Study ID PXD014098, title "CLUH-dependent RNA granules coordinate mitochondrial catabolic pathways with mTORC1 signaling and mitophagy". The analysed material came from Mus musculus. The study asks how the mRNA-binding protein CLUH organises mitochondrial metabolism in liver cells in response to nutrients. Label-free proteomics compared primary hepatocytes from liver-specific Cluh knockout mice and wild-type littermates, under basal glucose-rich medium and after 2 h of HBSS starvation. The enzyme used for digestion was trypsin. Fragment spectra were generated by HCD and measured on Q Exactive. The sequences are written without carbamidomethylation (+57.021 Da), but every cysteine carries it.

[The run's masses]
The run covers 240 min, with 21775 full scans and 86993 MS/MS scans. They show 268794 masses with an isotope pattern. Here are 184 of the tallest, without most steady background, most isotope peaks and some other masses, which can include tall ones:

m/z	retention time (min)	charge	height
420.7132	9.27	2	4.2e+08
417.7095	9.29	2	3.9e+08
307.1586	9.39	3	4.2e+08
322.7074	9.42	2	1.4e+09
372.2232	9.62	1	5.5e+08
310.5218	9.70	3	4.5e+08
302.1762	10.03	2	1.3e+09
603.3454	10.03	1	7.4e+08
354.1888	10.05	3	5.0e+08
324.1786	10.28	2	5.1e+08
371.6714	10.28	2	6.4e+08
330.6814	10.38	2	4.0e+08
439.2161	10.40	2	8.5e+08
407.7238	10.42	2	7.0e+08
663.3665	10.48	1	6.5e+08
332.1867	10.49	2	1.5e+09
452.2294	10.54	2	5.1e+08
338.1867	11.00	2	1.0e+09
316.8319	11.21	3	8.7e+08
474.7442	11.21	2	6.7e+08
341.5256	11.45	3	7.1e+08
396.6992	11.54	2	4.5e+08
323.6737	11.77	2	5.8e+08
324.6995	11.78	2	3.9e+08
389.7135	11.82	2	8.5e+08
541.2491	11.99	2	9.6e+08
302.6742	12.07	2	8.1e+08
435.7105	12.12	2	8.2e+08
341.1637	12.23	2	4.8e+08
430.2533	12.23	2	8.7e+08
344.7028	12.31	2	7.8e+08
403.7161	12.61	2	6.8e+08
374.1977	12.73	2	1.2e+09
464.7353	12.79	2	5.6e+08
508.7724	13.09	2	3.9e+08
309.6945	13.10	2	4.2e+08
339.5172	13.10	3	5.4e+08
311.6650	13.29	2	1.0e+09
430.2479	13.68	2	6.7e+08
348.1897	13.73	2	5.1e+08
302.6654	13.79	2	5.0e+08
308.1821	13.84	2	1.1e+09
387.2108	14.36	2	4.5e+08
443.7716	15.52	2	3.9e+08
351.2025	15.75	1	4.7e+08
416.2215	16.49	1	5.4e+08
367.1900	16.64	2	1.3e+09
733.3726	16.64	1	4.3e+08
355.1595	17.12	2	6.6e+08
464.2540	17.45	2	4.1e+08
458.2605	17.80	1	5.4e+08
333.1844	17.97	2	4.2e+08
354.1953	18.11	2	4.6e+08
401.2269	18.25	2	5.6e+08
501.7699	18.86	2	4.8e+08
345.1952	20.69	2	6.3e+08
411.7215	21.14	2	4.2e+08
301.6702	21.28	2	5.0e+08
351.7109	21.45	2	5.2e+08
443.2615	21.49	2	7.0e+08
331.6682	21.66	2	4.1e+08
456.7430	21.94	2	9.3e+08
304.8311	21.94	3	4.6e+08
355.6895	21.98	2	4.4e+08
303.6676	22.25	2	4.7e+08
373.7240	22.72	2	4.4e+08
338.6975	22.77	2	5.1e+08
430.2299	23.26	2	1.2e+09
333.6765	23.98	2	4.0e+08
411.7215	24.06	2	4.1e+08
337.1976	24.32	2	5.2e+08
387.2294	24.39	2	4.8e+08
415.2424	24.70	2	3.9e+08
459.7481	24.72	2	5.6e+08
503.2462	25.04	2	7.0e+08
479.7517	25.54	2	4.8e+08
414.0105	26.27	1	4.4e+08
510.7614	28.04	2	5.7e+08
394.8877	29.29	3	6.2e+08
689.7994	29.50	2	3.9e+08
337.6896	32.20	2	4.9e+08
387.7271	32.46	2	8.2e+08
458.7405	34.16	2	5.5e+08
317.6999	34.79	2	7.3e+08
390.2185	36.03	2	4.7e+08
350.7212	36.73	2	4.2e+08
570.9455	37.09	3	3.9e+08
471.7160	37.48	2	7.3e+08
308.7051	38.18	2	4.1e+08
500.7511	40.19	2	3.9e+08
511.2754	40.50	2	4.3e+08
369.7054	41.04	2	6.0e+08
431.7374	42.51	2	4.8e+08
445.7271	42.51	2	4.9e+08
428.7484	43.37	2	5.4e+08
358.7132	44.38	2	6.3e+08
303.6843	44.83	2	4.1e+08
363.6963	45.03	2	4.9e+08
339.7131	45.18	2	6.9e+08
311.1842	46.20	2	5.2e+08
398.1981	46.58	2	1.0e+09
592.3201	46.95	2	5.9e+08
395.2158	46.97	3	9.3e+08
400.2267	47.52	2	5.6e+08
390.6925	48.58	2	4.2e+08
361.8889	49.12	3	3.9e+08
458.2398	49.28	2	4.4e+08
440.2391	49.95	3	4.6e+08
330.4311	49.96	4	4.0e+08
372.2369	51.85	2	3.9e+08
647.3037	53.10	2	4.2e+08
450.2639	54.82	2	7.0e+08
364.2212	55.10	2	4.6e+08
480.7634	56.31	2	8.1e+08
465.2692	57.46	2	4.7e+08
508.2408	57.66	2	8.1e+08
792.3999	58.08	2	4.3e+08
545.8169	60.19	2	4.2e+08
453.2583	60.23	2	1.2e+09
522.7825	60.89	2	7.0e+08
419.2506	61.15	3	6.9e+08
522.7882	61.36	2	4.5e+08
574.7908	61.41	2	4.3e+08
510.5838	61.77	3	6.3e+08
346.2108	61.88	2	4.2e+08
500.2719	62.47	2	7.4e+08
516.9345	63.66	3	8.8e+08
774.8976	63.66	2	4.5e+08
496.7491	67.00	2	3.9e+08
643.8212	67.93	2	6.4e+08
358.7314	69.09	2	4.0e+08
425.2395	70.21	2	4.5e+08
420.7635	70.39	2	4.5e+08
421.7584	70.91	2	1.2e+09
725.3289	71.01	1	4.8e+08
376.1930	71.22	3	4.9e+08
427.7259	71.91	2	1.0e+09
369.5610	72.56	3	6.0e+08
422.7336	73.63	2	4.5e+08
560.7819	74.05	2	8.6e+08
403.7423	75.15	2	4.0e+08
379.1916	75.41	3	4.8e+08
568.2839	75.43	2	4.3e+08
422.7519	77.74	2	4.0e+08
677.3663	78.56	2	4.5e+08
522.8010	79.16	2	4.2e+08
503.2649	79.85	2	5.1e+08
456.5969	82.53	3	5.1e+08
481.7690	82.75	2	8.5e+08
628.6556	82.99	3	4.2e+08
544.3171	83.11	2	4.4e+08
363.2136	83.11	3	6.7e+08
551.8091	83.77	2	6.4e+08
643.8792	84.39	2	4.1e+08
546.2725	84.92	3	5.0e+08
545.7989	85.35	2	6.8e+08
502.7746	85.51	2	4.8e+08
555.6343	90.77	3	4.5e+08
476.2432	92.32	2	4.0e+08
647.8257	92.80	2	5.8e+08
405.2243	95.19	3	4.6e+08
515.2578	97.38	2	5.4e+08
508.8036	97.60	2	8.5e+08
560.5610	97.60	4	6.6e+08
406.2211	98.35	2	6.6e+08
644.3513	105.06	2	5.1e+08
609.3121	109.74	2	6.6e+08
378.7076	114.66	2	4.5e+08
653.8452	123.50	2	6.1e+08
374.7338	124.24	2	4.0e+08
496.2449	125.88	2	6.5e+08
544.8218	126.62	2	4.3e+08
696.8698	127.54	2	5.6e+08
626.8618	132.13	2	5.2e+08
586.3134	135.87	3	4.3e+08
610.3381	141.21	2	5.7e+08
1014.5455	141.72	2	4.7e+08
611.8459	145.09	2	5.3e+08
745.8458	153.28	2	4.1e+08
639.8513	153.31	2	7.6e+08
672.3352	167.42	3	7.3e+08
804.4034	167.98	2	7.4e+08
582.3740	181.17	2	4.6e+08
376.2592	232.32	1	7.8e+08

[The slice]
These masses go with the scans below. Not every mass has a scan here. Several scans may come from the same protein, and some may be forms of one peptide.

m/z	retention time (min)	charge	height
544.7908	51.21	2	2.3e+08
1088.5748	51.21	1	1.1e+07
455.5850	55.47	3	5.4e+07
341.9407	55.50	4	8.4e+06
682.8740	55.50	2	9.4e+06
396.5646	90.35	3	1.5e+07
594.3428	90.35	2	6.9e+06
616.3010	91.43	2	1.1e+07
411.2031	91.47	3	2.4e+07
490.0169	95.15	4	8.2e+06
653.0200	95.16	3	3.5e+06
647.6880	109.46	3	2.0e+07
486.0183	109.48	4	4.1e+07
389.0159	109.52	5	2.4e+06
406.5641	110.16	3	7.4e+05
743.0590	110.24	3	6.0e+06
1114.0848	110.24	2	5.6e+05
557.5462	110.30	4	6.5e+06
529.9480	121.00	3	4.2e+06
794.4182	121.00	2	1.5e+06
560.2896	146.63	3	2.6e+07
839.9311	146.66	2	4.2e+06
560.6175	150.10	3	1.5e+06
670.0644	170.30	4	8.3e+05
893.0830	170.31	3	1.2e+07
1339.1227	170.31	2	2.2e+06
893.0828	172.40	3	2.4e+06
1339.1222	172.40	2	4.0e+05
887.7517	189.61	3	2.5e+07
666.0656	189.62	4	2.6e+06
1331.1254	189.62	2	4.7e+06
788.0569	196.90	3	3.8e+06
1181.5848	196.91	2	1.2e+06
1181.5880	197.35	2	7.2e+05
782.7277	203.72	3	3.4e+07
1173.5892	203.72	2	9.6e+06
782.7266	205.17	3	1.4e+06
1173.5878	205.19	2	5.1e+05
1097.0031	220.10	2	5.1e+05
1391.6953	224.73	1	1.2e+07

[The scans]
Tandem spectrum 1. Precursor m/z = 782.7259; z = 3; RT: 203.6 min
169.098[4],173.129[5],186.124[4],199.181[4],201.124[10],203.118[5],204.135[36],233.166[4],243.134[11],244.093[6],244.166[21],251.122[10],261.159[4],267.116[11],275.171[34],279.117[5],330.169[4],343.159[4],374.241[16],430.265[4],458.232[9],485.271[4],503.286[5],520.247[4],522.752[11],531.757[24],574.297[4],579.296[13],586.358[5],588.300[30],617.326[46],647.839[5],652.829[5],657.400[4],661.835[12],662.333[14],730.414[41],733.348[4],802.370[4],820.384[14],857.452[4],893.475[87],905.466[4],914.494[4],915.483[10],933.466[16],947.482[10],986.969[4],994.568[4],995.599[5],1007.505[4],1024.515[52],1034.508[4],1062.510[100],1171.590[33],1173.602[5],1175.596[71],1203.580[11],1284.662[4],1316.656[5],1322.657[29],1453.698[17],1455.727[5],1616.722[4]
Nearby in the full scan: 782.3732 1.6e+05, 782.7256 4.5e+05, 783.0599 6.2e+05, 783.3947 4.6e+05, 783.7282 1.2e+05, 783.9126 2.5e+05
Putative peptide: DGTTRTTSLELFMYLNEVAGK (confidence 0.99)
Protein: Argininosuccinate synthase (Ass1, P16460)
Assigned peaks: internal-SL-28 = 173.13 | y2-18 = 186.12 | internal-SL = 201.12 | y2 = 204.14 | internal-LF-28 = 233.17 | internal-LE = 243.13 | internal-NE = 244.09 | internal-FM-28 = 251.12 | internal-LF = 261.16 | y3 = 275.17 | internal-FM = 279.12 | internal-SLE = 330.17 | y4 = 374.24 | b9-18(2+) = 458.23 | y5-18 = 485.27 | y5 = 503.29 | b10-18(2+) = 522.75 | b10(2+) = 531.76 | b11-18(2+) = 579.30 | b11(2+) = 588.30 | y6 = 617.33 | b12-18(2+) = 652.83 | b12(2+) = 661.84 | b12(2+) iso1 = 662.33 | y7 = 730.41 | b7 = 733.35 | b8-18 = 802.37 | b8 = 820.38 | y8 = 893.48 | a9 = 905.47 | b9 = 933.47 | b17(2+) = 986.97 | y9 = 1024.52 | a10 = 1034.51 | b10 = 1062.51 | y10 = 1171.59 | b11 = 1175.60 | y11 = 1284.66 | b12 = 1322.66 | b13 = 1453.70

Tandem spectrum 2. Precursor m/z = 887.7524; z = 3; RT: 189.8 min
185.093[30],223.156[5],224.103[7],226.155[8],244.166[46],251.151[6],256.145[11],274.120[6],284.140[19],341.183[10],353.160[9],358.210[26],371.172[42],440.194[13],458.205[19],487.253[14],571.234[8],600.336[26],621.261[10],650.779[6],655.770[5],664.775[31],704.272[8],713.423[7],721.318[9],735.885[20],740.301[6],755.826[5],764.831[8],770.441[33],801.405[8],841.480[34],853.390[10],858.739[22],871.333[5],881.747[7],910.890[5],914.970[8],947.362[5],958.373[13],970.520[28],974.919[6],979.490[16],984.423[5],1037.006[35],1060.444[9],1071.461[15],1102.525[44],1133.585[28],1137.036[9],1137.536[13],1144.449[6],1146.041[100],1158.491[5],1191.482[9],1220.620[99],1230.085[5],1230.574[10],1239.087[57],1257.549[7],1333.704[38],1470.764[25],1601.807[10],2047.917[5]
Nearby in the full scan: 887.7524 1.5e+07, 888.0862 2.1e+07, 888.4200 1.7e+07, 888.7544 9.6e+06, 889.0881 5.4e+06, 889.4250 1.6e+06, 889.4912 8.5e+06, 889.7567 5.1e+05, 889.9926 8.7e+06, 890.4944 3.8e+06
Putative peptide: SPWSMDENLMHISYEAGILENPK (confidence 0.98)
Protein: Argininosuccinate synthase (Ass1, P16460)
Assigned peaks: b2 = 185.09 | internal-HI-28 = 223.16 | y2-18 = 226.16 | y2 = 244.17 | internal-HI = 251.15 | internal-PW-28 = 256.15 | internal-WS = 274.12 | internal-PW = 284.14 | y3-17 = 341.18 | b3-18 = 353.16 | y3 = 358.21 | b3 = 371.17 | b4-18 = 440.19 | b4 = 458.21 | y4 = 487.25 | b5-18 = 571.23 | y5 = 600.34 | b11-18(2+) = 655.77 | b11(2+) = 664.78 | b6 = 704.27 | y6 = 713.42 | b12(2+) = 721.32 | y13(2+) = 735.89 | b13-18(2+) = 755.83 | b13(2+) = 764.83 | y7 = 770.44 | y14(2+) = 801.41 | y8 = 841.48 | y22(3+) = 858.74 | prec-18(3+) = 881.75 | b15(2+) = 910.89 | y16(2+) = 914.97 | b8 = 947.36 | y9 = 970.52 | b17(2+) = 974.92 | y17(2+) = 979.49 | y18(2+) = 1037.01 | b9 = 1060.44 | y19(2+) = 1102.53 | y10 = 1133.59 | y20-18(2+) = 1137.04 | y20-17(2+) = 1137.54 | y20(2+) = 1146.04 | b10 = 1191.48 | y11 = 1220.62 | y21-18(2+) = 1230.09 | y21-17(2+) = 1230.57 | y21(2+) = 1239.09 | y12 = 1333.70 | y13 = 1470.76 | y14 = 1601.81

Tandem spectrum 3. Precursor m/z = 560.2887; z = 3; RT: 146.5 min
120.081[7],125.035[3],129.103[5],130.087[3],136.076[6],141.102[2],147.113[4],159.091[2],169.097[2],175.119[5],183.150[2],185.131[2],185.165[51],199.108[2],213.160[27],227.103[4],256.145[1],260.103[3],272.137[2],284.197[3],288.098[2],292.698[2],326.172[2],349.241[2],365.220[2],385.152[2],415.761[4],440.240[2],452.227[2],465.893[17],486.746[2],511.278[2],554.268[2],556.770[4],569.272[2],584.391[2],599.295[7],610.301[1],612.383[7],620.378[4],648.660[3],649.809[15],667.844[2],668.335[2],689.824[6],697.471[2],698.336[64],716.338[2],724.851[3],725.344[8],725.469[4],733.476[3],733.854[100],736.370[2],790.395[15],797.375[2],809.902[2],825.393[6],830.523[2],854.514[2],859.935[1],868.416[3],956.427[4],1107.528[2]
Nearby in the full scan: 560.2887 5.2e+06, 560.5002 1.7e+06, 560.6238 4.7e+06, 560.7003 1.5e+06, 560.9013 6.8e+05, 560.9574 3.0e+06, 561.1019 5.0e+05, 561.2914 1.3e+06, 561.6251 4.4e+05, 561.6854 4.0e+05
Putative peptide: VIAPWRMPEFYNR (confidence 0.99)
Protein: Argininosuccinate synthase (Ass1, P16460)
Assigned peaks: immonium F = 120.08 | immonium Y = 136.08 | internal-AP-28 = 141.10 | immonium W = 159.09 | internal-AP = 169.10 | y1 = 175.12 | a2 = 185.17 | internal-PE-28 = 199.11 | b2 = 213.16 | internal-PE = 227.10 | y2-17 = 272.14 | b3 = 284.20 | internal-PWR = 440.24 | y3 = 452.23 | y10(3+) = 465.89 | internal-APWR = 511.28 | y8(2+) = 556.77 | y4 = 599.30 | y9(2+) = 649.81 | internal-PWRMP = 668.34 | y10-17(2+) = 689.82 | y10(2+) = 698.34 | y11-18(2+) = 724.85 | y11-17(2+) = 725.34 | y11(2+) = 733.85 | y12(2+) = 790.40 | internal-PWRMPE = 797.38 | y6 = 825.39 | y7 = 956.43
Further peaks fit a co-eluting peptide: TLRAGLLEPEVFHLNPARSDTDAFK [z=5] - y1 = 147.11 | y3 = 365.22 | b6 = 612.38 | b7 = 725.47 | b8 = 854.51

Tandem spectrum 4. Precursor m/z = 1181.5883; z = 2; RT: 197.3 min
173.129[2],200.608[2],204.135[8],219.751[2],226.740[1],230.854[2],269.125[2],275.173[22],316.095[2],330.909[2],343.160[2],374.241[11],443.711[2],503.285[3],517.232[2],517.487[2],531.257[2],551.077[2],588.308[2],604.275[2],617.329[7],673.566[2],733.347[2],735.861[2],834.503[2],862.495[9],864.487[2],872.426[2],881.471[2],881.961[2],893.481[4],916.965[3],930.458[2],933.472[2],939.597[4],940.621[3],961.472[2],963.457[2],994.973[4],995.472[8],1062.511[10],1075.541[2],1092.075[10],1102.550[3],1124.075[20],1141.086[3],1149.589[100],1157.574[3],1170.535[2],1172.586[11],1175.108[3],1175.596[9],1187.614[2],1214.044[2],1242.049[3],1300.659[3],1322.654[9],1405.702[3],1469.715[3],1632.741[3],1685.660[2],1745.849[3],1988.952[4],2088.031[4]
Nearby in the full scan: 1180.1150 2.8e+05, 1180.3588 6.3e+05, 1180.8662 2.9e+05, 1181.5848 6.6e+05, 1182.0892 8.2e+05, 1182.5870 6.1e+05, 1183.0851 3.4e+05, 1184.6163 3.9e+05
Compared with scan 1, this peptide measures about 16.01 Da heavier. Shared peaks include that scan's b11(2+), b12, y2, y3, y4, y5, y6 and y8. Shifted by that mass, divided by the ion's charge: that scan's b13 to 1469.72, b17(2+) to 994.97, y11 to 1300.66.
Putative peptide: DGTTRTTSLELFM[+15.9949]YLNEVAGK (confidence 0.99)
Protein: Argininosuccinate synthase (Ass1, P16460)
Assigned peaks: y2 = 204.14 | y3 = 275.17 | y4 = 374.24 | y5 = 503.29 | b5 = 531.26 | b11(2+) = 588.31 | y6 = 617.33 | b7 = 733.35 | y8 = 893.48 | b16(2+) = 930.46 | b9 = 933.47 | b17(2+) = 994.97 | b17(2+) iso1 = 995.47 | b10 = 1062.51 | y20-64(2+) = 1092.08 | y20(2+) = 1124.08 | prec-64(2+) = 1149.59 | b11-18 = 1157.57 | y10-17 = 1170.54 | prec-18(2+) = 1172.59 | b11 = 1175.60 | y11 = 1300.66 | b12 = 1322.65 | b13-64 = 1405.70 | b13 = 1469.72 | b14 = 1632.74 | b15 = 1745.85 | b17 = 1988.95 | b18 = 2088.03

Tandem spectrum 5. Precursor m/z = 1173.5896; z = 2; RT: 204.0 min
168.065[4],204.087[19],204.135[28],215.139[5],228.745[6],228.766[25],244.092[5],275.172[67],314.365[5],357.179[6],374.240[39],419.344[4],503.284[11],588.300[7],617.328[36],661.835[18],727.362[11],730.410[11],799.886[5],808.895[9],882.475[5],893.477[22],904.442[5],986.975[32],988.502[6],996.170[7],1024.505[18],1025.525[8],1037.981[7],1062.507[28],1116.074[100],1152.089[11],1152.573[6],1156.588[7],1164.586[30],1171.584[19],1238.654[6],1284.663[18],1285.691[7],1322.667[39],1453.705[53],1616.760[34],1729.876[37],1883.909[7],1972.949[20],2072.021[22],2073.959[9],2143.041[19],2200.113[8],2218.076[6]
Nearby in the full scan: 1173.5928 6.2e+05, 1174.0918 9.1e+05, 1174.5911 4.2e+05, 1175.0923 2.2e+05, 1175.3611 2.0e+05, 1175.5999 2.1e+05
The same neutral mass as scan 1, in a different charge state and at about the same time. The peaks in common include that scan's y4, y5, y6, y7, y8, y9, y10 and y11.
Putative peptide: DGTTRTTSLELFMYLNEVAGK (confidence 0.99)
Protein: Argininosuccinate synthase (Ass1, P16460)
Assigned peaks: y2 = 204.14 | internal-NE = 244.09 | y3 = 275.17 | internal-LNE = 357.18 | y4 = 374.24 | y5 = 503.28 | b11(2+) = 588.30 | y6 = 617.33 | b12(2+) = 661.84 | b13(2+) = 727.36 | y7 = 730.41 | b14-18(2+) = 799.89 | b14(2+) = 808.90 | y8 = 893.48 | b17(2+) = 986.98 | y9 = 1024.51 | b10 = 1062.51 | y20(2+) = 1116.07 | prec-18(2+) = 1164.59 | y10 = 1171.58 | y11 = 1284.66 | b12 = 1322.67 | b13 = 1453.71 | b14 = 1616.76 | b17 = 1972.95 | b18 = 2072.02 | b19 = 2143.04

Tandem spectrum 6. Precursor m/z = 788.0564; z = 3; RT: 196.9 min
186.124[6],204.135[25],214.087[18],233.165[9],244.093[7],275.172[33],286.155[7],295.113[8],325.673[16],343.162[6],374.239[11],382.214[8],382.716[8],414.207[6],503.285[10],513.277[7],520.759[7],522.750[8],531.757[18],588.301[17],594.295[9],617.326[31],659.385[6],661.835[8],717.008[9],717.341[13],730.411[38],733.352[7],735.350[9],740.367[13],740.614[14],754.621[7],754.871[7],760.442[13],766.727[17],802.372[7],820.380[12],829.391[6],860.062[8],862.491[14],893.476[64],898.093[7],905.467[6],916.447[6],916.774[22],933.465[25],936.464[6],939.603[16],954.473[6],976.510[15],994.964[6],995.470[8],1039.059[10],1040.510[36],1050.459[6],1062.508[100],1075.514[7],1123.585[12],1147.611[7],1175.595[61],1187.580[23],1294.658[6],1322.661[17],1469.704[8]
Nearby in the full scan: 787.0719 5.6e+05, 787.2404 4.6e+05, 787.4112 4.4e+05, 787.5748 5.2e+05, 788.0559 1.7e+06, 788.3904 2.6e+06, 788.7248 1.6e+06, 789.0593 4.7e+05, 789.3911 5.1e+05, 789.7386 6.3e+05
Same neutral mass as scan 4, at another charge and at about the same time. The peaks in common include that scan's b13, b17(2+), y2, y3, y4, y5, y6 and y8.
Putative peptide: DGTTRTTSLELFM[+15.9949]YLNEVAGK (confidence 0.99)
Protein: Argininosuccinate synthase (Ass1, P16460)
Assigned peaks: y2-18 = 186.12 | y2 = 204.14 | internal-NE = 244.09 | y3 = 275.17 | internal-FM[+15.9949] = 295.11 | internal-NEV = 343.16 | y4 = 374.24 | y5 = 503.29 | y9(2+) = 520.76 | b10-18(2+) = 522.75 | b10(2+) = 531.76 | b11(2+) = 588.30 | y10(2+) = 594.30 | y6 = 617.33 | b12(2+) = 661.84 | y7 = 730.41 | b7 = 733.35 | b13(2+) = 735.35 | prec-64(3+) = 766.73 | b8-18 = 802.37 | b8 = 820.38 | y8 = 893.48 | a9 = 905.47 | b9 = 933.47 | y9-64 = 976.51 | b17(2+) = 994.96 | b17(2+) iso1 = 995.47 | y9 = 1040.51 | b10 = 1062.51 | y10-64 = 1123.59 | b11 = 1175.60 | y10 = 1187.58 | a12 = 1294.66 | b12 = 1322.66 | b13 = 1469.70

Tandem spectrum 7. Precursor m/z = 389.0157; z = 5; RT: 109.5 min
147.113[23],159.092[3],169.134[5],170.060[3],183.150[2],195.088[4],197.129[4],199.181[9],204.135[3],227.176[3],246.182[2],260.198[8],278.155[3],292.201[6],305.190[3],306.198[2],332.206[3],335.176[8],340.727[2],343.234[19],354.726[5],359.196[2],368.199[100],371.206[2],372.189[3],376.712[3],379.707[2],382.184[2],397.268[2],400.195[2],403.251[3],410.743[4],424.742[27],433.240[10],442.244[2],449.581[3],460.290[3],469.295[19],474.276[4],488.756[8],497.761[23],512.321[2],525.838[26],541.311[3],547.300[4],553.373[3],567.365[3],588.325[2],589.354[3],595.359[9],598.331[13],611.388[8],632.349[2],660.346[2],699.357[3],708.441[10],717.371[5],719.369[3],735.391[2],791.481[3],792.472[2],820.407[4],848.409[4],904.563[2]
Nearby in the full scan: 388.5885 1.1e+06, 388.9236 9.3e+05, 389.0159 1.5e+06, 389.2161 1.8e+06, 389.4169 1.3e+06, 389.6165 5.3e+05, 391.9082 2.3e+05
Putative peptide: HGVGRIDIVENRFIGMK (confidence 0.99)
Protein: Argininosuccinate synthase (Ass1, P16460)
Assigned peaks: y1 = 147.11 | b2 = 195.09 | y2 = 278.16 | y3 = 335.18 | b7-18(2+) = 359.20 | b7(2+) = 368.20 | internal-ENR-18 = 382.18 | internal-ENR = 400.20 | b8(2+) = 424.74 | y7(2+) = 433.24 | internal-GRID = 442.24 | b12(3+) = 449.58 | b9(2+) = 474.28 | y8-18(2+) = 488.76 | y8(2+) = 497.76 | y9(2+) = 547.30 | b7 = 735.39

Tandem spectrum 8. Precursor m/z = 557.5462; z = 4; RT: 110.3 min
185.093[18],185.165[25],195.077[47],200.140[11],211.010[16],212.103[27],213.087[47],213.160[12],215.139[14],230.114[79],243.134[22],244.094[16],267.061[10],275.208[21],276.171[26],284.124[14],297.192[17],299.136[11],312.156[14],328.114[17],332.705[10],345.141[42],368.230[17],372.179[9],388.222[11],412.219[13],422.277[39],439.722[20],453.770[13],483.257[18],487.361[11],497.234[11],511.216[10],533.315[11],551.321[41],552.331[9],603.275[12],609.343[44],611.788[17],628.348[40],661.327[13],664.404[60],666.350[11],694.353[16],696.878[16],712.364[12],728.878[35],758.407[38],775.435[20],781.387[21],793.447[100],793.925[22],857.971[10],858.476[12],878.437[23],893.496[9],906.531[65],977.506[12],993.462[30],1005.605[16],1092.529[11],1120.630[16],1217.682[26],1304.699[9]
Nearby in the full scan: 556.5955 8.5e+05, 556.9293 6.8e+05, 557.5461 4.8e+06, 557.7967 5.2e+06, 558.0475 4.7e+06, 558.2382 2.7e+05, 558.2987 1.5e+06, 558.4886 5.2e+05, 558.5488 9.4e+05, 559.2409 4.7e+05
Putative peptide: TQDPAKAPNSPDVLEIEFKK (confidence 0.99)
Protein: Argininosuccinate synthase (Ass1, P16460)
Assigned peaks: internal-SP = 185.09 | internal-VL-28 = 185.17 | internal-AK = 200.14 | b2-18 = 212.10 | b2-17 = 213.09 | internal-VL = 213.16 | internal-LE-28 = 215.14 | b2 = 230.11 | internal-LE = 243.13 | internal-QD = 244.09 | y2 = 275.21 | internal-FK = 276.17 | internal-DPA = 284.12 | internal-PAK = 297.19 | internal-PNS = 299.14 | internal-PDV = 312.16 | b3-17 = 328.11 | y5(2+) = 332.71 | b3 = 345.14 | internal-PAKA = 368.23 | internal-EIE = 372.18 | y6-18(2+) = 388.22 | internal-DPAK = 412.22 | y3 = 422.28 | y7(2+) = 453.77 | b10-17(2+) = 497.23 | internal-PNSPD = 511.22 | y4-18 = 533.32 | y4 = 551.32 | b12-17(2+) = 603.28 | y10(2+) = 609.34 | b12(2+) = 611.79 | y17(3+) = 628.35 | b13(2+) = 661.33 | y5 = 664.40 | b19(3+) = 694.35 | b7 = 712.36 | y13(2+) = 758.41 | y6-18 = 775.44 | y6 = 793.45 | y14(2+) = 793.93 | y15(2+) = 857.97 | y15(2+) iso1 = 858.48 | y16(2+) = 893.50 | y7 = 906.53 | b10-17 = 993.46 | y8 = 1005.61 | y9 = 1120.63 | y10 = 1217.68 | y11 = 1304.70

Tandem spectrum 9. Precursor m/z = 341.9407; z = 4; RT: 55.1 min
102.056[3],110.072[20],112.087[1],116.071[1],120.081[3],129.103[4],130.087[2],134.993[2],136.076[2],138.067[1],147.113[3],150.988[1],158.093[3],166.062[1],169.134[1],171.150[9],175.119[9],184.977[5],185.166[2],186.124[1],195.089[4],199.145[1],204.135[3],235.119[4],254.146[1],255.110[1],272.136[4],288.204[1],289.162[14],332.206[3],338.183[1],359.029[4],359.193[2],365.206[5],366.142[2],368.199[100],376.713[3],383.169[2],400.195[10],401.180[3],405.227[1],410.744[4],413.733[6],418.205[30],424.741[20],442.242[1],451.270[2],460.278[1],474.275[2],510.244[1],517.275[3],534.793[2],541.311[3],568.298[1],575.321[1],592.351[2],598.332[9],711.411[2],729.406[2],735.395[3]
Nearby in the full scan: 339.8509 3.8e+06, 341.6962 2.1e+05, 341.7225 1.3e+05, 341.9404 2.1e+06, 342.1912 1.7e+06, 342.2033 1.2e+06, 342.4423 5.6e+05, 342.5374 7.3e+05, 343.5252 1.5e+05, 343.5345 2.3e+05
Relative to scan 7, the neutral mass is about 576.31 Da lighter. The peaks in common include scan 7's b2, b7, b7(2+), b8(2+) and b9(2+).
Putative peptide: HGVGRIDIVENR (confidence 0.99)
Protein: Argininosuccinate synthase (Ass1, P16460)
Assigned peaks: immonium E = 102.06 | immonium H = 110.07 | immonium R-17 = 112.09 | y1-17 = 158.09 | y1 = 175.12 | b2 = 195.09 | b5(2+) = 254.15 | y2-17 = 272.14 | y2 = 289.16 | b7-18(2+) = 359.19 | b7(2+) = 368.20 | y3-18 = 400.20 | y3-17 = 401.18 | y3 = 418.21 | b8(2+) = 424.74 | internal-GRID = 442.24 | b9(2+) = 474.28 | y4 = 517.28 | b7 = 735.40

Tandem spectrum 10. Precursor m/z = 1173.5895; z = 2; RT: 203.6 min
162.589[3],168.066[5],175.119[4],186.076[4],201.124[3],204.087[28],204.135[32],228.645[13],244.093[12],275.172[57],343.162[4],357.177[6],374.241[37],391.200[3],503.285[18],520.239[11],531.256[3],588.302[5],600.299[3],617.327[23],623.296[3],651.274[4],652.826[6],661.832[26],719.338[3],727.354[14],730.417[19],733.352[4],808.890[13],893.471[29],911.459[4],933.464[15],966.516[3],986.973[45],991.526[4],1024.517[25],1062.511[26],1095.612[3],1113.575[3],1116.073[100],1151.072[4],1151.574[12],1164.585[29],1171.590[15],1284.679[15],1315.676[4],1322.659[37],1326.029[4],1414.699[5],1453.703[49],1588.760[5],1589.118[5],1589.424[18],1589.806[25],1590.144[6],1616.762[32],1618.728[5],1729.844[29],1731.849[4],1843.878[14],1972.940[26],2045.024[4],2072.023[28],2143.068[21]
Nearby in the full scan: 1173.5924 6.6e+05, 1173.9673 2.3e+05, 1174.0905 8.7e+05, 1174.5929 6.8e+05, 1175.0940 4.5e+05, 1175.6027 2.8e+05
Same precursor as scan 5 and at about the same time. The peaks in common include scan 5's y5, y6, y7, y8, y9, y10, y11 and y20(2+).
Putative peptide: DGTTRTTSLELFMYLNEVAGK (confidence 0.99)
Protein: Argininosuccinate synthase (Ass1, P16460)
Assigned peaks: internal-SL = 201.12 | y2 = 204.14 | internal-NE = 244.09 | y3 = 275.17 | internal-NEV = 343.16 | internal-LNE = 357.18 | y4 = 374.24 | internal-YLN = 391.20 | y5 = 503.29 | internal-YLNE = 520.24 | b5 = 531.26 | b11(2+) = 588.30 | y6-17 = 600.30 | y6 = 617.33 | b12-18(2+) = 652.83 | b12(2+) = 661.83 | b13(2+) = 727.35 | y7 = 730.42 | b7 = 733.35 | b14(2+) = 808.89 | y8 = 893.47 | b9 = 933.46 | b17(2+) = 986.97 | y9 = 1024.52 | b10 = 1062.51 | y20(2+) = 1116.07 | prec-18(2+) = 1164.59 | y10 = 1171.59 | y11 = 1284.68 | b12 = 1322.66 | b13 = 1453.70 | b14 = 1616.76 | b15 = 1729.84 | b16 = 1843.88 | b17 = 1972.94 | b18 = 2072.02 | b19 = 2143.07

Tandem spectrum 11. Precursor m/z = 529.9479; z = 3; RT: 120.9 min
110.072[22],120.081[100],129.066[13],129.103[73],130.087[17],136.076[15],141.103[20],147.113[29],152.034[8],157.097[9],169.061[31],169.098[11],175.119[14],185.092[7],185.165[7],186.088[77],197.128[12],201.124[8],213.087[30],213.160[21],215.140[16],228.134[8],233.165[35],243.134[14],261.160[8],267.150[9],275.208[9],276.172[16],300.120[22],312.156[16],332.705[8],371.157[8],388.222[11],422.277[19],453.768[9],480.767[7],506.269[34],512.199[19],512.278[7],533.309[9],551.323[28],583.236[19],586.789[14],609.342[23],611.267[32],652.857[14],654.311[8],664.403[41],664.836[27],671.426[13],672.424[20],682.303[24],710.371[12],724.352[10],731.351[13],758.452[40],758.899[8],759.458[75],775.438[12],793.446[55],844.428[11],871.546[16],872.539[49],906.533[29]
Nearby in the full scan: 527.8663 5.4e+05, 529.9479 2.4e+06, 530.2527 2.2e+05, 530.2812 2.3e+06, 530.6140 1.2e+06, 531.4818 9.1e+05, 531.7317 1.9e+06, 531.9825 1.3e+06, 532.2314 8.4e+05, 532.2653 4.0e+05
Against scan 8, this peptide measures about 639.33 Da lighter. The peaks in common include scan 8's y3, y4, y5, y5(2+), y6, y7, y7(2+) and y10(2+).
Putative peptide: APN[+0.9840]SPDVLEIEFKK (confidence 0.99)
Protein: Argininosuccinate synthase (Ass1, P16460)
Assigned peaks: immonium F = 120.08 | y1-18 = 129.10 | y1-17 = 130.09 | a2 = 141.10 | y1 = 147.11 | b2 = 169.10 | y2 = 275.21 | internal-PN[+0.9840]S = 300.12 | internal-PDV = 312.16 | y5(2+) = 332.71 | b4 = 371.16 | y6-18(2+) = 388.22 | y3 = 422.28 | y7(2+) = 453.77 | y13(3+) = 506.27 | internal-PN[+0.9840]SPD = 512.20 | y4-18 = 533.31 | y4 = 551.32 | b6 = 583.24 | y10(2+) = 609.34 | internal-PN[+0.9840]SPDV = 611.27 | y11(2+) = 652.86 | a7 = 654.31 | y5 = 664.40 | b7 = 682.30 | y12(2+) = 710.37 | y13(2+) = 758.90 | y6-18 = 775.44 | y6 = 793.45 | y7 = 906.53

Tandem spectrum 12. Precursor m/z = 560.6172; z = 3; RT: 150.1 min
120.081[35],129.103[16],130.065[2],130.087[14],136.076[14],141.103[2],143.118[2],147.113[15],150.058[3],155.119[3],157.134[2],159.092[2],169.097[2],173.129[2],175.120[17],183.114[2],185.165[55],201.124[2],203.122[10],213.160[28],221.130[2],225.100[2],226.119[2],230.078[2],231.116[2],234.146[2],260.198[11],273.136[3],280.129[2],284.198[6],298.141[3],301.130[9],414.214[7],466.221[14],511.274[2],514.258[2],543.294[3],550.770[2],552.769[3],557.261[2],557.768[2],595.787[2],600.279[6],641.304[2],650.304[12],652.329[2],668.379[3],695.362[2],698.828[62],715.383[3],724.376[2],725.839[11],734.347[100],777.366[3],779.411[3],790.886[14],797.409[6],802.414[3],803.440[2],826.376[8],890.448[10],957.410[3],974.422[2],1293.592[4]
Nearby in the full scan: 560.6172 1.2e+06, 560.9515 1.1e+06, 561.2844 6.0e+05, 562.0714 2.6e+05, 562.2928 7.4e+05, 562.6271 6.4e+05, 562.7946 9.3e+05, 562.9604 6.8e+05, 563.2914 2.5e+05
Compared with scan 3, the neutral mass is about 0.99 Da heavier. Recurring here: scan 3's b2, b3 and y1. Moved by the same mass, divided by the ion's charge: scan 3's y4 to 600.28, y6 to 826.38, y7 to 957.41, y8(2+) to 557.26, y9(2+) to 650.30.
Putative peptide: VIAPWRMPEFYN[+0.9840]R (confidence 0.98)
Protein: Argininosuccinate synthase (Ass1, P16460)
Assigned peaks: immonium F = 120.08 | immonium Y = 136.08 | internal-AP-28 = 141.10 | immonium W = 159.09 | internal-AP = 169.10 | y1 = 175.12 | a2 = 185.17 | b2 = 213.16 | b3 = 284.20 | y10(3+) = 466.22 | y8(2+) = 557.26 | y4 = 600.28 | y9(2+) = 650.30 | y10(2+) = 698.83 | y11-17(2+) = 725.84 | y11(2+) = 734.35 | y12(2+) = 790.89 | y6 = 826.38 | y7 = 957.41

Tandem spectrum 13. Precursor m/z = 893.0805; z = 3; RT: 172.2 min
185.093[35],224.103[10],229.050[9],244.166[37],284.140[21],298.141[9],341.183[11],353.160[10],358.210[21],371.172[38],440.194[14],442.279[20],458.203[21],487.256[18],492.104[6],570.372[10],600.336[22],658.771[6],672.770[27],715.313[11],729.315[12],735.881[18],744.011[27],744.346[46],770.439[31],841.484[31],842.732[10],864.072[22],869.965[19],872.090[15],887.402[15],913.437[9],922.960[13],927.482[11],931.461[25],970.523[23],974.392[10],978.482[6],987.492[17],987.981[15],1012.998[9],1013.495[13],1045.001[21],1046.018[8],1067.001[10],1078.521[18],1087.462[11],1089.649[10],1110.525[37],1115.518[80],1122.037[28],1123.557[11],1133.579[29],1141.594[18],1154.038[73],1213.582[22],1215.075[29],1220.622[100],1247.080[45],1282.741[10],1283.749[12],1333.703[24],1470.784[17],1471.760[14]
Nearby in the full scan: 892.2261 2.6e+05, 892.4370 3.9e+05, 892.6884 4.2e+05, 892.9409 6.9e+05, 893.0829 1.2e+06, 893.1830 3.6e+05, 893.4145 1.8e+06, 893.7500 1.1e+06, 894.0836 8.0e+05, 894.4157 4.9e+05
Compared with scan 2, this peptide measures about 15.98 Da heavier. Recurring here: scan 2's y7, y8, y9, y10, y11, y12, y13 and y13(2+). Moved by the same mass, divided by the ion's charge: scan 2's b11(2+) to 672.77, b12(2+) to 729.32, y16(2+) to 922.96, y17(2+) to 987.49, y18(2+) to 1045.00.
Putative peptide: SPWSMDENLM[+15.9949]HISYEAGILENPK (confidence 0.99)
Protein: Argininosuccinate synthase (Ass1, P16460)
Assigned peaks: b2 = 185.09 | y2 = 244.17 | internal-PW = 284.14 | y3-17 = 341.18 | b3-18 = 353.16 | y3 = 358.21 | b3 = 371.17 | b4-18 = 440.19 | b4 = 458.20 | y4 = 487.26 | y5 = 600.34 | b11(2+) = 672.77 | b12(2+) = 729.32 | y13(2+) = 735.88 | y7 = 770.44 | y8 = 841.48 | y22(3+) = 864.07 | prec-17(3+) = 887.40 | y16(2+) = 922.96 | y9 = 970.52 | b17-17(2+) = 974.39 | y17-18(2+) = 978.48 | y17(2+) = 987.49 | y18-64(2+) = 1013.00 | y18-64(2+) iso1 = 1013.50 | y18(2+) = 1045.00 | y19-64(2+) = 1078.52 | y19(2+) = 1110.53 | y20-64(2+) = 1122.04 | y10 = 1133.58 | y20(2+) = 1154.04 | y21-64(2+) = 1215.08 | y11 = 1220.62 | y21(2+) = 1247.08 | y12 = 1333.70 | y13 = 1470.78

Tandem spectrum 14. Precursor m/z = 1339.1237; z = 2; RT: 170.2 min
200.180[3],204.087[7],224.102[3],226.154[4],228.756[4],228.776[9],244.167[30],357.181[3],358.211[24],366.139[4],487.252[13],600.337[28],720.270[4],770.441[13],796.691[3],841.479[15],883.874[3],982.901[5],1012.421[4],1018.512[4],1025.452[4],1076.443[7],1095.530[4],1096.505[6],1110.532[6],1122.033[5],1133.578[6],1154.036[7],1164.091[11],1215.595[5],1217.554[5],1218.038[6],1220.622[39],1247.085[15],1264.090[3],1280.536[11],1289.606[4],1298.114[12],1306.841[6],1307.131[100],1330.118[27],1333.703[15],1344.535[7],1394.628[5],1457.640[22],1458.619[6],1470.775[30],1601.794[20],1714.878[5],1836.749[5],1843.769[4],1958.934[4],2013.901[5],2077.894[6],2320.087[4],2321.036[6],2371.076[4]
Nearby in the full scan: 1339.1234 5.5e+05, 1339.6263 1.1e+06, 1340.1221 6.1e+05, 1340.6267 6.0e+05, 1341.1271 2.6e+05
Same neutral mass as scan 13, in a different charge state, but 2 min earlier. A modification may sit on another residue here, which would move the fragments between the two sites. Shared peaks include that scan's y8, y10, y11, y12, y13, y19(2+), y20(2+) and y21(2+).
Putative peptide: SPWSM[+15.9949]DENLMHISYEAGILENPK (confidence 0.99)
Protein: Argininosuccinate synthase (Ass1, P16460)
Assigned peaks: y2-18 = 226.15 | y2 = 244.17 | internal-ENL = 357.18 | y3 = 358.21 | y4 = 487.25 | y5 = 600.34 | b6 = 720.27 | y7 = 770.44 | y8 = 841.48 | b17(2+) = 982.90 | b9 = 1076.44 | y19(2+) = 1110.53 | y20-64(2+) = 1122.03 | y10 = 1133.58 | y20(2+) = 1154.04 | b21(2+) = 1217.55 | y11 = 1220.62 | y21(2+) = 1247.09 | b11-64 = 1280.54 | prec-18(2+) = 1330.12 | y12 = 1333.70 | b11 = 1344.54 | b12 = 1457.64 | y13 = 1470.78 | y14 = 1601.79 | y15 = 1714.88 | b15 = 1836.75 | b18-64 = 2013.90 | b18 = 2077.89

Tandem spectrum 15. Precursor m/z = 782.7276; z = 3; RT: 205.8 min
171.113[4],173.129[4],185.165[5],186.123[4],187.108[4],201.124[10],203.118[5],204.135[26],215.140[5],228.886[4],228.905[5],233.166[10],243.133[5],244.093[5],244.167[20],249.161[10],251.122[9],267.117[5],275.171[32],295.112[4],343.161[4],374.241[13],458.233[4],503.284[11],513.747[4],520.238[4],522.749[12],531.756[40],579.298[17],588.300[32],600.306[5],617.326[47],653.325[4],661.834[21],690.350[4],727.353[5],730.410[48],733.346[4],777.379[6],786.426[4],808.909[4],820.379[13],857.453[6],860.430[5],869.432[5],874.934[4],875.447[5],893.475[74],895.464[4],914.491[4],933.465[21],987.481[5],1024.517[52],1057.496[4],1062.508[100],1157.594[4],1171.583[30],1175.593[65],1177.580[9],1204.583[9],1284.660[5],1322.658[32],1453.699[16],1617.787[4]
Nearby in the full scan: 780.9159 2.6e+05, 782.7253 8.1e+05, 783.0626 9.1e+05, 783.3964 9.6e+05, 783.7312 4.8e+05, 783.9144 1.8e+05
The same neutral mass as scan 10, in a different charge state, but 2 min later. Shared peaks include that scan's y4, y5, y6, y7, y8, y9, y10 and y11.
Putative peptide: DGTTRTTSLELFMYLNEVAGK (confidence 0.99)
Protein: Argininosuccinate synthase (Ass1, P16460)
Assigned peaks: internal-VA = 171.11 | internal-SL-28 = 173.13 | y2-18 = 186.12 | y2-17 = 187.11 | internal-SL = 201.12 | y2 = 204.14 | internal-LE-28 = 215.14 | internal-LE = 243.13 | internal-NE = 244.09 | internal-MY-28 = 267.12 | y3 = 275.17 | internal-MY = 295.11 | internal-NEV = 343.16 | y4 = 374.24 | b9-18(2+) = 458.23 | y5 = 503.28 | internal-YLNE = 520.24 | b10-18(2+) = 522.75 | b10(2+) = 531.76 | b11-18(2+) = 579.30 | b11(2+) = 588.30 | y6-17 = 600.31 | y6 = 617.33 | b12-17(2+) = 653.33 | b12(2+) = 661.83 | b13(2+) = 727.35 | y7 = 730.41 | b7 = 733.35 | b8 = 820.38 | y8 = 893.48 | b9 = 933.47 | y9 = 1024.52 | b10 = 1062.51 | y10 = 1171.58 | b11 = 1175.59 | y11 = 1284.66 | b12 = 1322.66 | b13 = 1453.70

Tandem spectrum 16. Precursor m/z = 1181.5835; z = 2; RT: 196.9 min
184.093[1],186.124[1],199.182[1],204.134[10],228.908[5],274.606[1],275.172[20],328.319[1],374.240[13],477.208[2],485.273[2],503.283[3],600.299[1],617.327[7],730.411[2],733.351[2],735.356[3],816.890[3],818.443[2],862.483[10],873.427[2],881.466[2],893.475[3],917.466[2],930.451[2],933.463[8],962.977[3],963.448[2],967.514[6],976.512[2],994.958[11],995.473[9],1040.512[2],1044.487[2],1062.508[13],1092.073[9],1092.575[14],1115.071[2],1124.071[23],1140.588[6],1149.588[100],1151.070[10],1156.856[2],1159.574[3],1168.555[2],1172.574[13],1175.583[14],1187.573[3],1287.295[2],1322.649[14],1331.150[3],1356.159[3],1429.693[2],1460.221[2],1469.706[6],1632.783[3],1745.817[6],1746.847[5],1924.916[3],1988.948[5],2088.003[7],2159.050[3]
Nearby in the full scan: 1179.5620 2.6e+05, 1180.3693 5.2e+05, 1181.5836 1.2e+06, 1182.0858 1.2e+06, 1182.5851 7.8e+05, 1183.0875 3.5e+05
Same neutral mass as scan 6, at another charge and at about the same time. Shared peaks include scan 6's y3, y4, y5, y6, y7, y8, y9 and y10.
Putative peptide: DGTTRTTSLELFM[+15.9949]YLNEVAGK (confidence 0.99)
Protein: Argininosuccinate synthase (Ass1, P16460)
Assigned peaks: y2-18 = 186.12 | y2 = 204.13 | y3 = 275.17 | y4 = 374.24 | y5-18 = 485.27 | y5 = 503.28 | y6-17 = 600.30 | y6 = 617.33 | y7 = 730.41 | b7 = 733.35 | b13(2+) = 735.36 | b14(2+) = 816.89 | b15(2+) = 873.43 | y8 = 893.48 | b16(2+) = 930.45 | b9 = 933.46 | y9-64 = 976.51 | b17(2+) = 994.96 | y9 = 1040.51 | b18(2+) = 1044.49 | b10 = 1062.51 | y20-64(2+) = 1092.07 | y20-64(2+) iso1 = 1092.58 | y20-18(2+) = 1115.07 | y20(2+) = 1124.07 | prec-64(2+) = 1149.59 | prec-18(2+) = 1172.57 | b11 = 1175.58 | y10 = 1187.57 | b12 = 1322.65 | y12 = 1429.69 | b13 = 1469.71 | b14 = 1632.78 | b15 = 1745.82 | b17 = 1988.95 | b18 = 2088.00 | b19 = 2159.05

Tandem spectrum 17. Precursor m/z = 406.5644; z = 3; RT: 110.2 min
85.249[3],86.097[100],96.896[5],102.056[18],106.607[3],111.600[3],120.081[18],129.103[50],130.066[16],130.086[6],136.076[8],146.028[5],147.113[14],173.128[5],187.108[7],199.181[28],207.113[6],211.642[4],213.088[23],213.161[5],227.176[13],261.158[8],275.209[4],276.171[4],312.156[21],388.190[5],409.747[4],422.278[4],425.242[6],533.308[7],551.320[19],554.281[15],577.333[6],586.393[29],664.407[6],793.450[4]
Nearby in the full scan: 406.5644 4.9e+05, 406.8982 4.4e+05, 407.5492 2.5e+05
Relative to scan 8, the neutral mass is about 1009.48 Da lighter. The peaks in common include scan 8's y2, y3, y4, y5 and y6.
Putative peptide: PDVLEIEFKK (confidence 0.99)
Protein: Argininosuccinate synthase (Ass1, P16460)
Assigned peaks: immonium L/I = 86.10 | immonium E = 102.06 | immonium F = 120.08 | y1-18 = 129.10 | y1-17 = 130.09 | y1 = 147.11 | y3(2+) = 211.64 | b2 = 213.09 | internal-VL = 213.16 | y2 = 275.21 | internal-FK = 276.17 | b3 = 312.16 | y3 = 422.28 | b4 = 425.24 | y4-18 = 533.31 | y4 = 551.32 | b5 = 554.28 | y5 = 664.41 | y6 = 793.45

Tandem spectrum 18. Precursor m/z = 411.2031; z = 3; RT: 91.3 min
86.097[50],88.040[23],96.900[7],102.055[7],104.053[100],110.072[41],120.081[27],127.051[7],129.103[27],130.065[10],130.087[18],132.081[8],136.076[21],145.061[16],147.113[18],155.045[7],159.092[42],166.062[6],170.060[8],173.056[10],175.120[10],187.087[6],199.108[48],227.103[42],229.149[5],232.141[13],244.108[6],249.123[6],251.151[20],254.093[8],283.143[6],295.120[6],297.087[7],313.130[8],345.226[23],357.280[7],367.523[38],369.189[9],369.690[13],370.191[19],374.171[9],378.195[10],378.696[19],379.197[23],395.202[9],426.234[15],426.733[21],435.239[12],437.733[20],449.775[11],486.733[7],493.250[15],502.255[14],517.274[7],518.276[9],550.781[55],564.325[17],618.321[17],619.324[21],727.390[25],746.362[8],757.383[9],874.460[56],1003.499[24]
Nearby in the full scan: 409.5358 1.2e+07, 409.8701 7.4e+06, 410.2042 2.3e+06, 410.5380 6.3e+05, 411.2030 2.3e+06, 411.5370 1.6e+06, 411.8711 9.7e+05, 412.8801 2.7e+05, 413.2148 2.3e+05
Putative peptide: MPEFYNRFK (confidence 0.99)
Protein: Argininosuccinate synthase (Ass1, P16460)
Assigned peaks: immonium E = 102.06 | immonium M = 104.05 | immonium F = 120.08 | y1-18 = 129.10 | y1-17 = 130.09 | immonium Y = 136.08 | y1 = 147.11 | y8(3+) = 367.52 | internal-PEF = 374.17 | y6(2+) = 437.73 | y7-18(2+) = 493.25 | y7(2+) = 502.26 | y8(2+) = 550.78 | y4 = 564.33 | y5 = 727.39 | y6 = 874.46 | y7 = 1003.50

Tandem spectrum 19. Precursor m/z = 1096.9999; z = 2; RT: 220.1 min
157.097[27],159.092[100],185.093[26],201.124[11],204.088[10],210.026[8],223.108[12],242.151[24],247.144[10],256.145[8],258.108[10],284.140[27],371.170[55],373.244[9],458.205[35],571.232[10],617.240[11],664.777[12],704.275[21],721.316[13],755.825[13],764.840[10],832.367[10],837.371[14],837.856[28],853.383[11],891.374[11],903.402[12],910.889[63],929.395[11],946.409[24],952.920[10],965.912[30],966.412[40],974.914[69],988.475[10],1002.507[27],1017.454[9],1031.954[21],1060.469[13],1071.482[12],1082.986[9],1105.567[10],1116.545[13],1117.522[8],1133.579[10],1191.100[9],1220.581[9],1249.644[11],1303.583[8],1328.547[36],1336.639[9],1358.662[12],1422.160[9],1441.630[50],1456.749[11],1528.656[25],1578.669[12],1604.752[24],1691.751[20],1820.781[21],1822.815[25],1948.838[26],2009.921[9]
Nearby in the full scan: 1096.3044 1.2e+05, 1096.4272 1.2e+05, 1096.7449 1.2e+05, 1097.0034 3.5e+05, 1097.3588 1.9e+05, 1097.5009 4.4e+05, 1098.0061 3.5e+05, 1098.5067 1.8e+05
Compared with scan 2, this peptide measures about 468.25 Da lighter. Shared peaks include scan 2's b3, b4, b6, b11(2+), b12(2+), b13(2+), b15(2+) and b17(2+). Shifted by that mass: that scan's y13 to 1002.51 (y9 here), y14 to 1133.58 (y10 here).
Putative peptide: SPWSMDENLMHISYEAGIL (confidence 0.99)
Protein: Argininosuccinate synthase (Ass1, P16460)
Assigned peaks: a2 = 157.10 | immonium W = 159.09 | b2 = 185.09 | internal-IS = 201.12 | internal-AGI = 242.15 | internal-PW-28 = 256.15 | internal-EAG = 258.11 | internal-PW = 284.14 | b3 = 371.17 | y4 = 373.24 | b4 = 458.21 | b5-18 = 571.23 | internal-PWSMD = 617.24 | b11(2+) = 664.78 | b6 = 704.28 | b12(2+) = 721.32 | b13-18(2+) = 755.83 | b13(2+) = 764.84 | b14-18(2+) = 837.37 | b14-17(2+) = 837.86 | y16-17(2+) = 903.40 | b15(2+) = 910.89 | b16(2+) = 946.41 | b17-18(2+) = 965.91 | b17-17(2+) = 966.41 | b17(2+) = 974.91 | y9 = 1002.51 | y10 = 1133.58 | b11 = 1328.55 | b12 = 1441.63 | b13 = 1528.66 | y14 = 1604.75 | b14 = 1691.75 | b15 = 1820.78 | y16 = 1822.82 | b17 = 1948.84

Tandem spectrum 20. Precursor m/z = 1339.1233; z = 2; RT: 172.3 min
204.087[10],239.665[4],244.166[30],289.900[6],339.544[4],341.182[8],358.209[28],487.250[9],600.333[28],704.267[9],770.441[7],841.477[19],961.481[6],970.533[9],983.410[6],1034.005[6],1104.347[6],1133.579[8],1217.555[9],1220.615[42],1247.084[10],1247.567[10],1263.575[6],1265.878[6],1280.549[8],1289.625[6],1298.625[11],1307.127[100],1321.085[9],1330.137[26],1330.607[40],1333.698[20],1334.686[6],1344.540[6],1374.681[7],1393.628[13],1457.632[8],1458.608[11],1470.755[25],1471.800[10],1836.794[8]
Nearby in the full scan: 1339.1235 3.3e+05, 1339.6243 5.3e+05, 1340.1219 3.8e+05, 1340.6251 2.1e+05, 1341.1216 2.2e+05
Same precursor as scan 14, but 2 min later. A modification may sit on another residue here, which would move the fragments between the two sites. The peaks in common include that scan's y5, y7, y8, y10, y11, y12, y13 and y21(2+).
Putative peptide: SPWSMDENLM[+15.9949]HISYEAGILENPK (confidence 0.90) or SPWSM[+15.9949]DENLMHISYEAGILENPK (confidence 0.10)
Protein: Argininosuccinate synthase (Ass1, P16460)
Assigned peaks under the best match: y2 = 244.17 | y3-17 = 341.18 | y3 = 358.21 | y4 = 487.25 | y5 = 600.33 | b6 = 704.27 | y7 = 770.44 | y8 = 841.48 | y9 = 970.53 | y10 = 1133.58 | b21(2+) = 1217.56 | y11 = 1220.62 | y21(2+) = 1247.08 | prec-64(2+) = 1307.13 | prec-18(2+) = 1330.14 | prec-17(2+) = 1330.61 | y12 = 1333.70 | b11 = 1344.54 | b12-64 = 1393.63 | b12 = 1457.63 | y13 = 1470.76

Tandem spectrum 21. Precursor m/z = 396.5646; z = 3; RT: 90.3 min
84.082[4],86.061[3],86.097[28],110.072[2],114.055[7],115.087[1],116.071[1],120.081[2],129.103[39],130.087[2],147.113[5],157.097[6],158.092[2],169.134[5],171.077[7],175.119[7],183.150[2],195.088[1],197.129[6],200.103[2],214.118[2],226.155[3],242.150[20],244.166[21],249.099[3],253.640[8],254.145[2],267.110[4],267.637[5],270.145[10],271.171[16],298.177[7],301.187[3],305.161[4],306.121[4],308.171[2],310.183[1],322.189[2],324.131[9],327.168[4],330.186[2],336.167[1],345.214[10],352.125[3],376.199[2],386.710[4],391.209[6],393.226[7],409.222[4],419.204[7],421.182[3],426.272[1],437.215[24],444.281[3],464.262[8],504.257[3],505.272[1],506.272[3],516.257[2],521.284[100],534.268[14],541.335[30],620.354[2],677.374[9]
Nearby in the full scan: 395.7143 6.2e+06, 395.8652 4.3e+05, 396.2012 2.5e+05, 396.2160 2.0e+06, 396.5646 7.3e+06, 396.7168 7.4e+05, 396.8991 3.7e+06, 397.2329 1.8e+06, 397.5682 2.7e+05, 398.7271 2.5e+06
Putative peptide: Q[+0.9840]HGIPIPVTPK (confidence 0.99)
Protein: Argininosuccinate synthase (Ass1, P16460)
Assigned peaks: immonium K-17 = 84.08 | immonium L/I = 86.10 | immonium H = 110.07 | y1-18 = 129.10 | y1-17 = 130.09 | y1 = 147.11 | internal-PV-28 = 169.13 | internal-HG = 195.09 | internal-PV = 197.13 | y2-18 = 226.16 | y2 = 244.17 | b2-18 = 249.10 | b2 = 267.11 | b5(2+) = 267.64 | y5(2+) = 271.17 | internal-PVT = 298.18 | b3-18 = 306.12 | internal-HGI = 308.17 | b3 = 324.13 | y3 = 345.21 | a4 = 409.22 | b4-18 = 419.20 | y4-18 = 426.27 | b4 = 437.22 | y4 = 444.28 | a5 = 506.27 | b5-18 = 516.26 | b5 = 534.27 | y5 = 541.34

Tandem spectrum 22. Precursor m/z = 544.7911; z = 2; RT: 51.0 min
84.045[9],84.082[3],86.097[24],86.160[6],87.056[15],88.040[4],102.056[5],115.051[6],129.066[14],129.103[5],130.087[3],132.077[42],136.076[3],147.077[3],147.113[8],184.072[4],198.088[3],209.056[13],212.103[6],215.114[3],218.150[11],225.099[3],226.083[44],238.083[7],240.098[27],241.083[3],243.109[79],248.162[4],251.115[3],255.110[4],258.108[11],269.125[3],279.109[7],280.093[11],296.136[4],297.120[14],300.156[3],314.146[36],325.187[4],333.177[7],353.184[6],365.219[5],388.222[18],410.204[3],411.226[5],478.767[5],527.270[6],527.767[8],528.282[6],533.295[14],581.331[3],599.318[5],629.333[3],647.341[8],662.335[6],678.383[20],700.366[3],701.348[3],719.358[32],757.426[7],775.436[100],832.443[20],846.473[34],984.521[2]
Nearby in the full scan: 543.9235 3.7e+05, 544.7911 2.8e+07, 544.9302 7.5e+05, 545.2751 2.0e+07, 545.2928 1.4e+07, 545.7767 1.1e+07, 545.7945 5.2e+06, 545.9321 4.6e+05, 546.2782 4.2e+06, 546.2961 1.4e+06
Putative peptide: NQAPPGLYTK (confidence 0.99)
Protein: Argininosuccinate synthase (Ass1, P16460)
Assigned peaks: immonium Q-17 = 84.05 | immonium K-17 = 84.08 | immonium L/I = 86.10 | a1 = 87.06 | y1-18 = 129.10 | y1-17 = 130.09 | immonium Y = 136.08 | y1 = 147.11 | a2 = 215.11 | b2-18 = 225.10 | b2-17 = 226.08 | b2 = 243.11 | y2 = 248.16 | b3-18 = 296.14 | b3-17 = 297.12 | b3 = 314.15 | internal-PPGL = 365.22 | y7(2+) = 388.22 | y3 = 411.23 | y9-18(2+) = 478.77 | internal-PPGLY = 528.28 | y5 = 581.33 | internal-PPGLYT = 629.33 | y6 = 678.38 | y7-18 = 757.43 | y7 = 775.44 | y8 = 846.47
Further peaks fit a co-eluting peptide: EQLGESIDAK [z=2] - y2 = 218.15 | b2 = 258.11 | y3 = 333.18 | y5 = 533.30 | y6 = 662.34 | y7 = 719.36 | y8 = 832.44

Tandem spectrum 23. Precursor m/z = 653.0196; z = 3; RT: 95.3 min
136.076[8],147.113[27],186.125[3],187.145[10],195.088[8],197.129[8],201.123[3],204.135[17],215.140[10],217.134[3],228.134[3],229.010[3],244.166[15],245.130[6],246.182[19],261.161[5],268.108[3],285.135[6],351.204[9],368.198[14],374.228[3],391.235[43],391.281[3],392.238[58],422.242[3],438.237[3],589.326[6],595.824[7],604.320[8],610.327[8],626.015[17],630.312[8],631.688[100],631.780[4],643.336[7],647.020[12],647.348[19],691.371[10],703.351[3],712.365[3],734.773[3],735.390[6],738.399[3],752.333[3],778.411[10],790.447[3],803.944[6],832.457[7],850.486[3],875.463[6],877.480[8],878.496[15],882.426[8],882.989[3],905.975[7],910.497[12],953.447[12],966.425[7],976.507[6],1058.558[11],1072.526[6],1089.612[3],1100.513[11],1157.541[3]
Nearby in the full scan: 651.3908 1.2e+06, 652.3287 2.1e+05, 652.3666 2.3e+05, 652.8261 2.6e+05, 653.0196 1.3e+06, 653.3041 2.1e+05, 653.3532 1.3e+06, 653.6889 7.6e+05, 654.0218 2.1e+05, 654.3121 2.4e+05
Against scan 7, this peptide measures about 15.99 Da heavier. Shared peaks include scan 7's b2, b7, b7(2+) and y1.
Putative peptide: HGVGRIDIVENRFIGM[+15.9949]K (confidence 0.90)
Protein: Argininosuccinate synthase (Ass1, P16460)
Assigned peaks: y1 = 147.11 | b2 = 195.09 | b7(2+) = 368.20 | b11(2+) = 595.82 | prec-64(3+) = 631.69 | prec-18(3+) = 647.02 | prec-17(3+) = 647.35 | b7 = 735.39 | b13-18(2+) = 738.40 | b14(2+) = 803.94 | b15(2+) = 832.46 | y16-64(2+) = 878.50 | b16(2+) = 905.98 | y16(2+) = 910.50

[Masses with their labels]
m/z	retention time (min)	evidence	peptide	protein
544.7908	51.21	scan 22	NQAPPGLYTK	Ass1
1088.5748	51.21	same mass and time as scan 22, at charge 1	NQAPPGLYTK	Ass1
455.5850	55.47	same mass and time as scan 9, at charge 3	HGVGRIDIVENR	Ass1
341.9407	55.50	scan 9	HGVGRIDIVENR	Ass1
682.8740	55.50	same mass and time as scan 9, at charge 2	HGVGRIDIVENR	Ass1
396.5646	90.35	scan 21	Q[+0.9840]HGIPIPVTPK	Ass1
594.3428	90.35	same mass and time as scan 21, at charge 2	Q[+0.9840]HGIPIPVTPK	Ass1
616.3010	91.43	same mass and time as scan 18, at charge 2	MPEFYNRFK	Ass1
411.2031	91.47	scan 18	MPEFYNRFK	Ass1
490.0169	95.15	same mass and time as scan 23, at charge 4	HGVGRIDIVENRFIGM[+15.9949]K	Ass1
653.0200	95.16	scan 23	HGVGRIDIVENRFIGM[+15.9949]K	Ass1
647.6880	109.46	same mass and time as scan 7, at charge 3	HGVGRIDIVENRFIGMK	Ass1
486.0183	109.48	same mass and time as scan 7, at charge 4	HGVGRIDIVENRFIGMK	Ass1
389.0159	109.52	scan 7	HGVGRIDIVENRFIGMK	Ass1
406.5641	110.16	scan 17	PDVLEIEFKK	Ass1
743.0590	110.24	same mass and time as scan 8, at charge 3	TQDPAKAPNSPDVLEIEFKK	Ass1
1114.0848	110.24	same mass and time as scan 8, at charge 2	TQDPAKAPNSPDVLEIEFKK	Ass1
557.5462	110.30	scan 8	TQDPAKAPNSPDVLEIEFKK	Ass1
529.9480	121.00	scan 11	APN[+0.9840]SPDVLEIEFKK	Ass1
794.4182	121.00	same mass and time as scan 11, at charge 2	APN[+0.9840]SPDVLEIEFKK	Ass1
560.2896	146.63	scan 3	VIAPWRMPEFYNR	Ass1
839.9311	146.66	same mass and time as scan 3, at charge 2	VIAPWRMPEFYNR	Ass1
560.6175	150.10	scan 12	VIAPWRMPEFYN[+0.9840]R	Ass1
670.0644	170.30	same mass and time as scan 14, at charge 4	SPWSM[+15.9949]DENLMHISYEAGILENPK	Ass1
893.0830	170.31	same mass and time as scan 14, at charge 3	SPWSM[+15.9949]DENLMHISYEAGILENPK	Ass1
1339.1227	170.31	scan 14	SPWSM[+15.9949]DENLMHISYEAGILENPK	Ass1
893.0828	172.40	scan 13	SPWSMDENLM[+15.9949]HISYEAGILENPK	Ass1
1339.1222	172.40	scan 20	SPWSMDENLM[+15.9949]HISYEAGILENPK (site uncertain)	Ass1
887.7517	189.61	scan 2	SPWSMDENLMHISYEAGILENPK	Ass1
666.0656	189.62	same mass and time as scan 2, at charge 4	SPWSMDENLMHISYEAGILENPK	Ass1
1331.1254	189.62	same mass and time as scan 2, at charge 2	SPWSMDENLMHISYEAGILENPK	Ass1
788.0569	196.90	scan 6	DGTTRTTSLELFM[+15.9949]YLNEVAGK	Ass1
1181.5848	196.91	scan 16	DGTTRTTSLELFM[+15.9949]YLNEVAGK	Ass1
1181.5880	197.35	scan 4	DGTTRTTSLELFM[+15.9949]YLNEVAGK	Ass1
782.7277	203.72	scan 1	DGTTRTTSLELFMYLNEVAGK	Ass1
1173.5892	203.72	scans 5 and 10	DGTTRTTSLELFMYLNEVAGK	Ass1
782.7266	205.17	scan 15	DGTTRTTSLELFMYLNEVAGK	Ass1
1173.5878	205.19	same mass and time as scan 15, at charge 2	DGTTRTTSLELFMYLNEVAGK	Ass1
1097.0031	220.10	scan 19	SPWSMDENLMHISYEAGIL	Ass1
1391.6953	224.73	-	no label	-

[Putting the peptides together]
- Scans 1, 2, 3, 4, 5, 6, 7, 8, 9, 10, 11, 12, 13, 14, 15, 16, 17, 18, 19, 20, 21, 22 and 23: 12 peptides of Argininosuccinate synthase (Ass1, P16460). These scans cover residues 141-155, 166-229 and 240-277 of its 412 residues.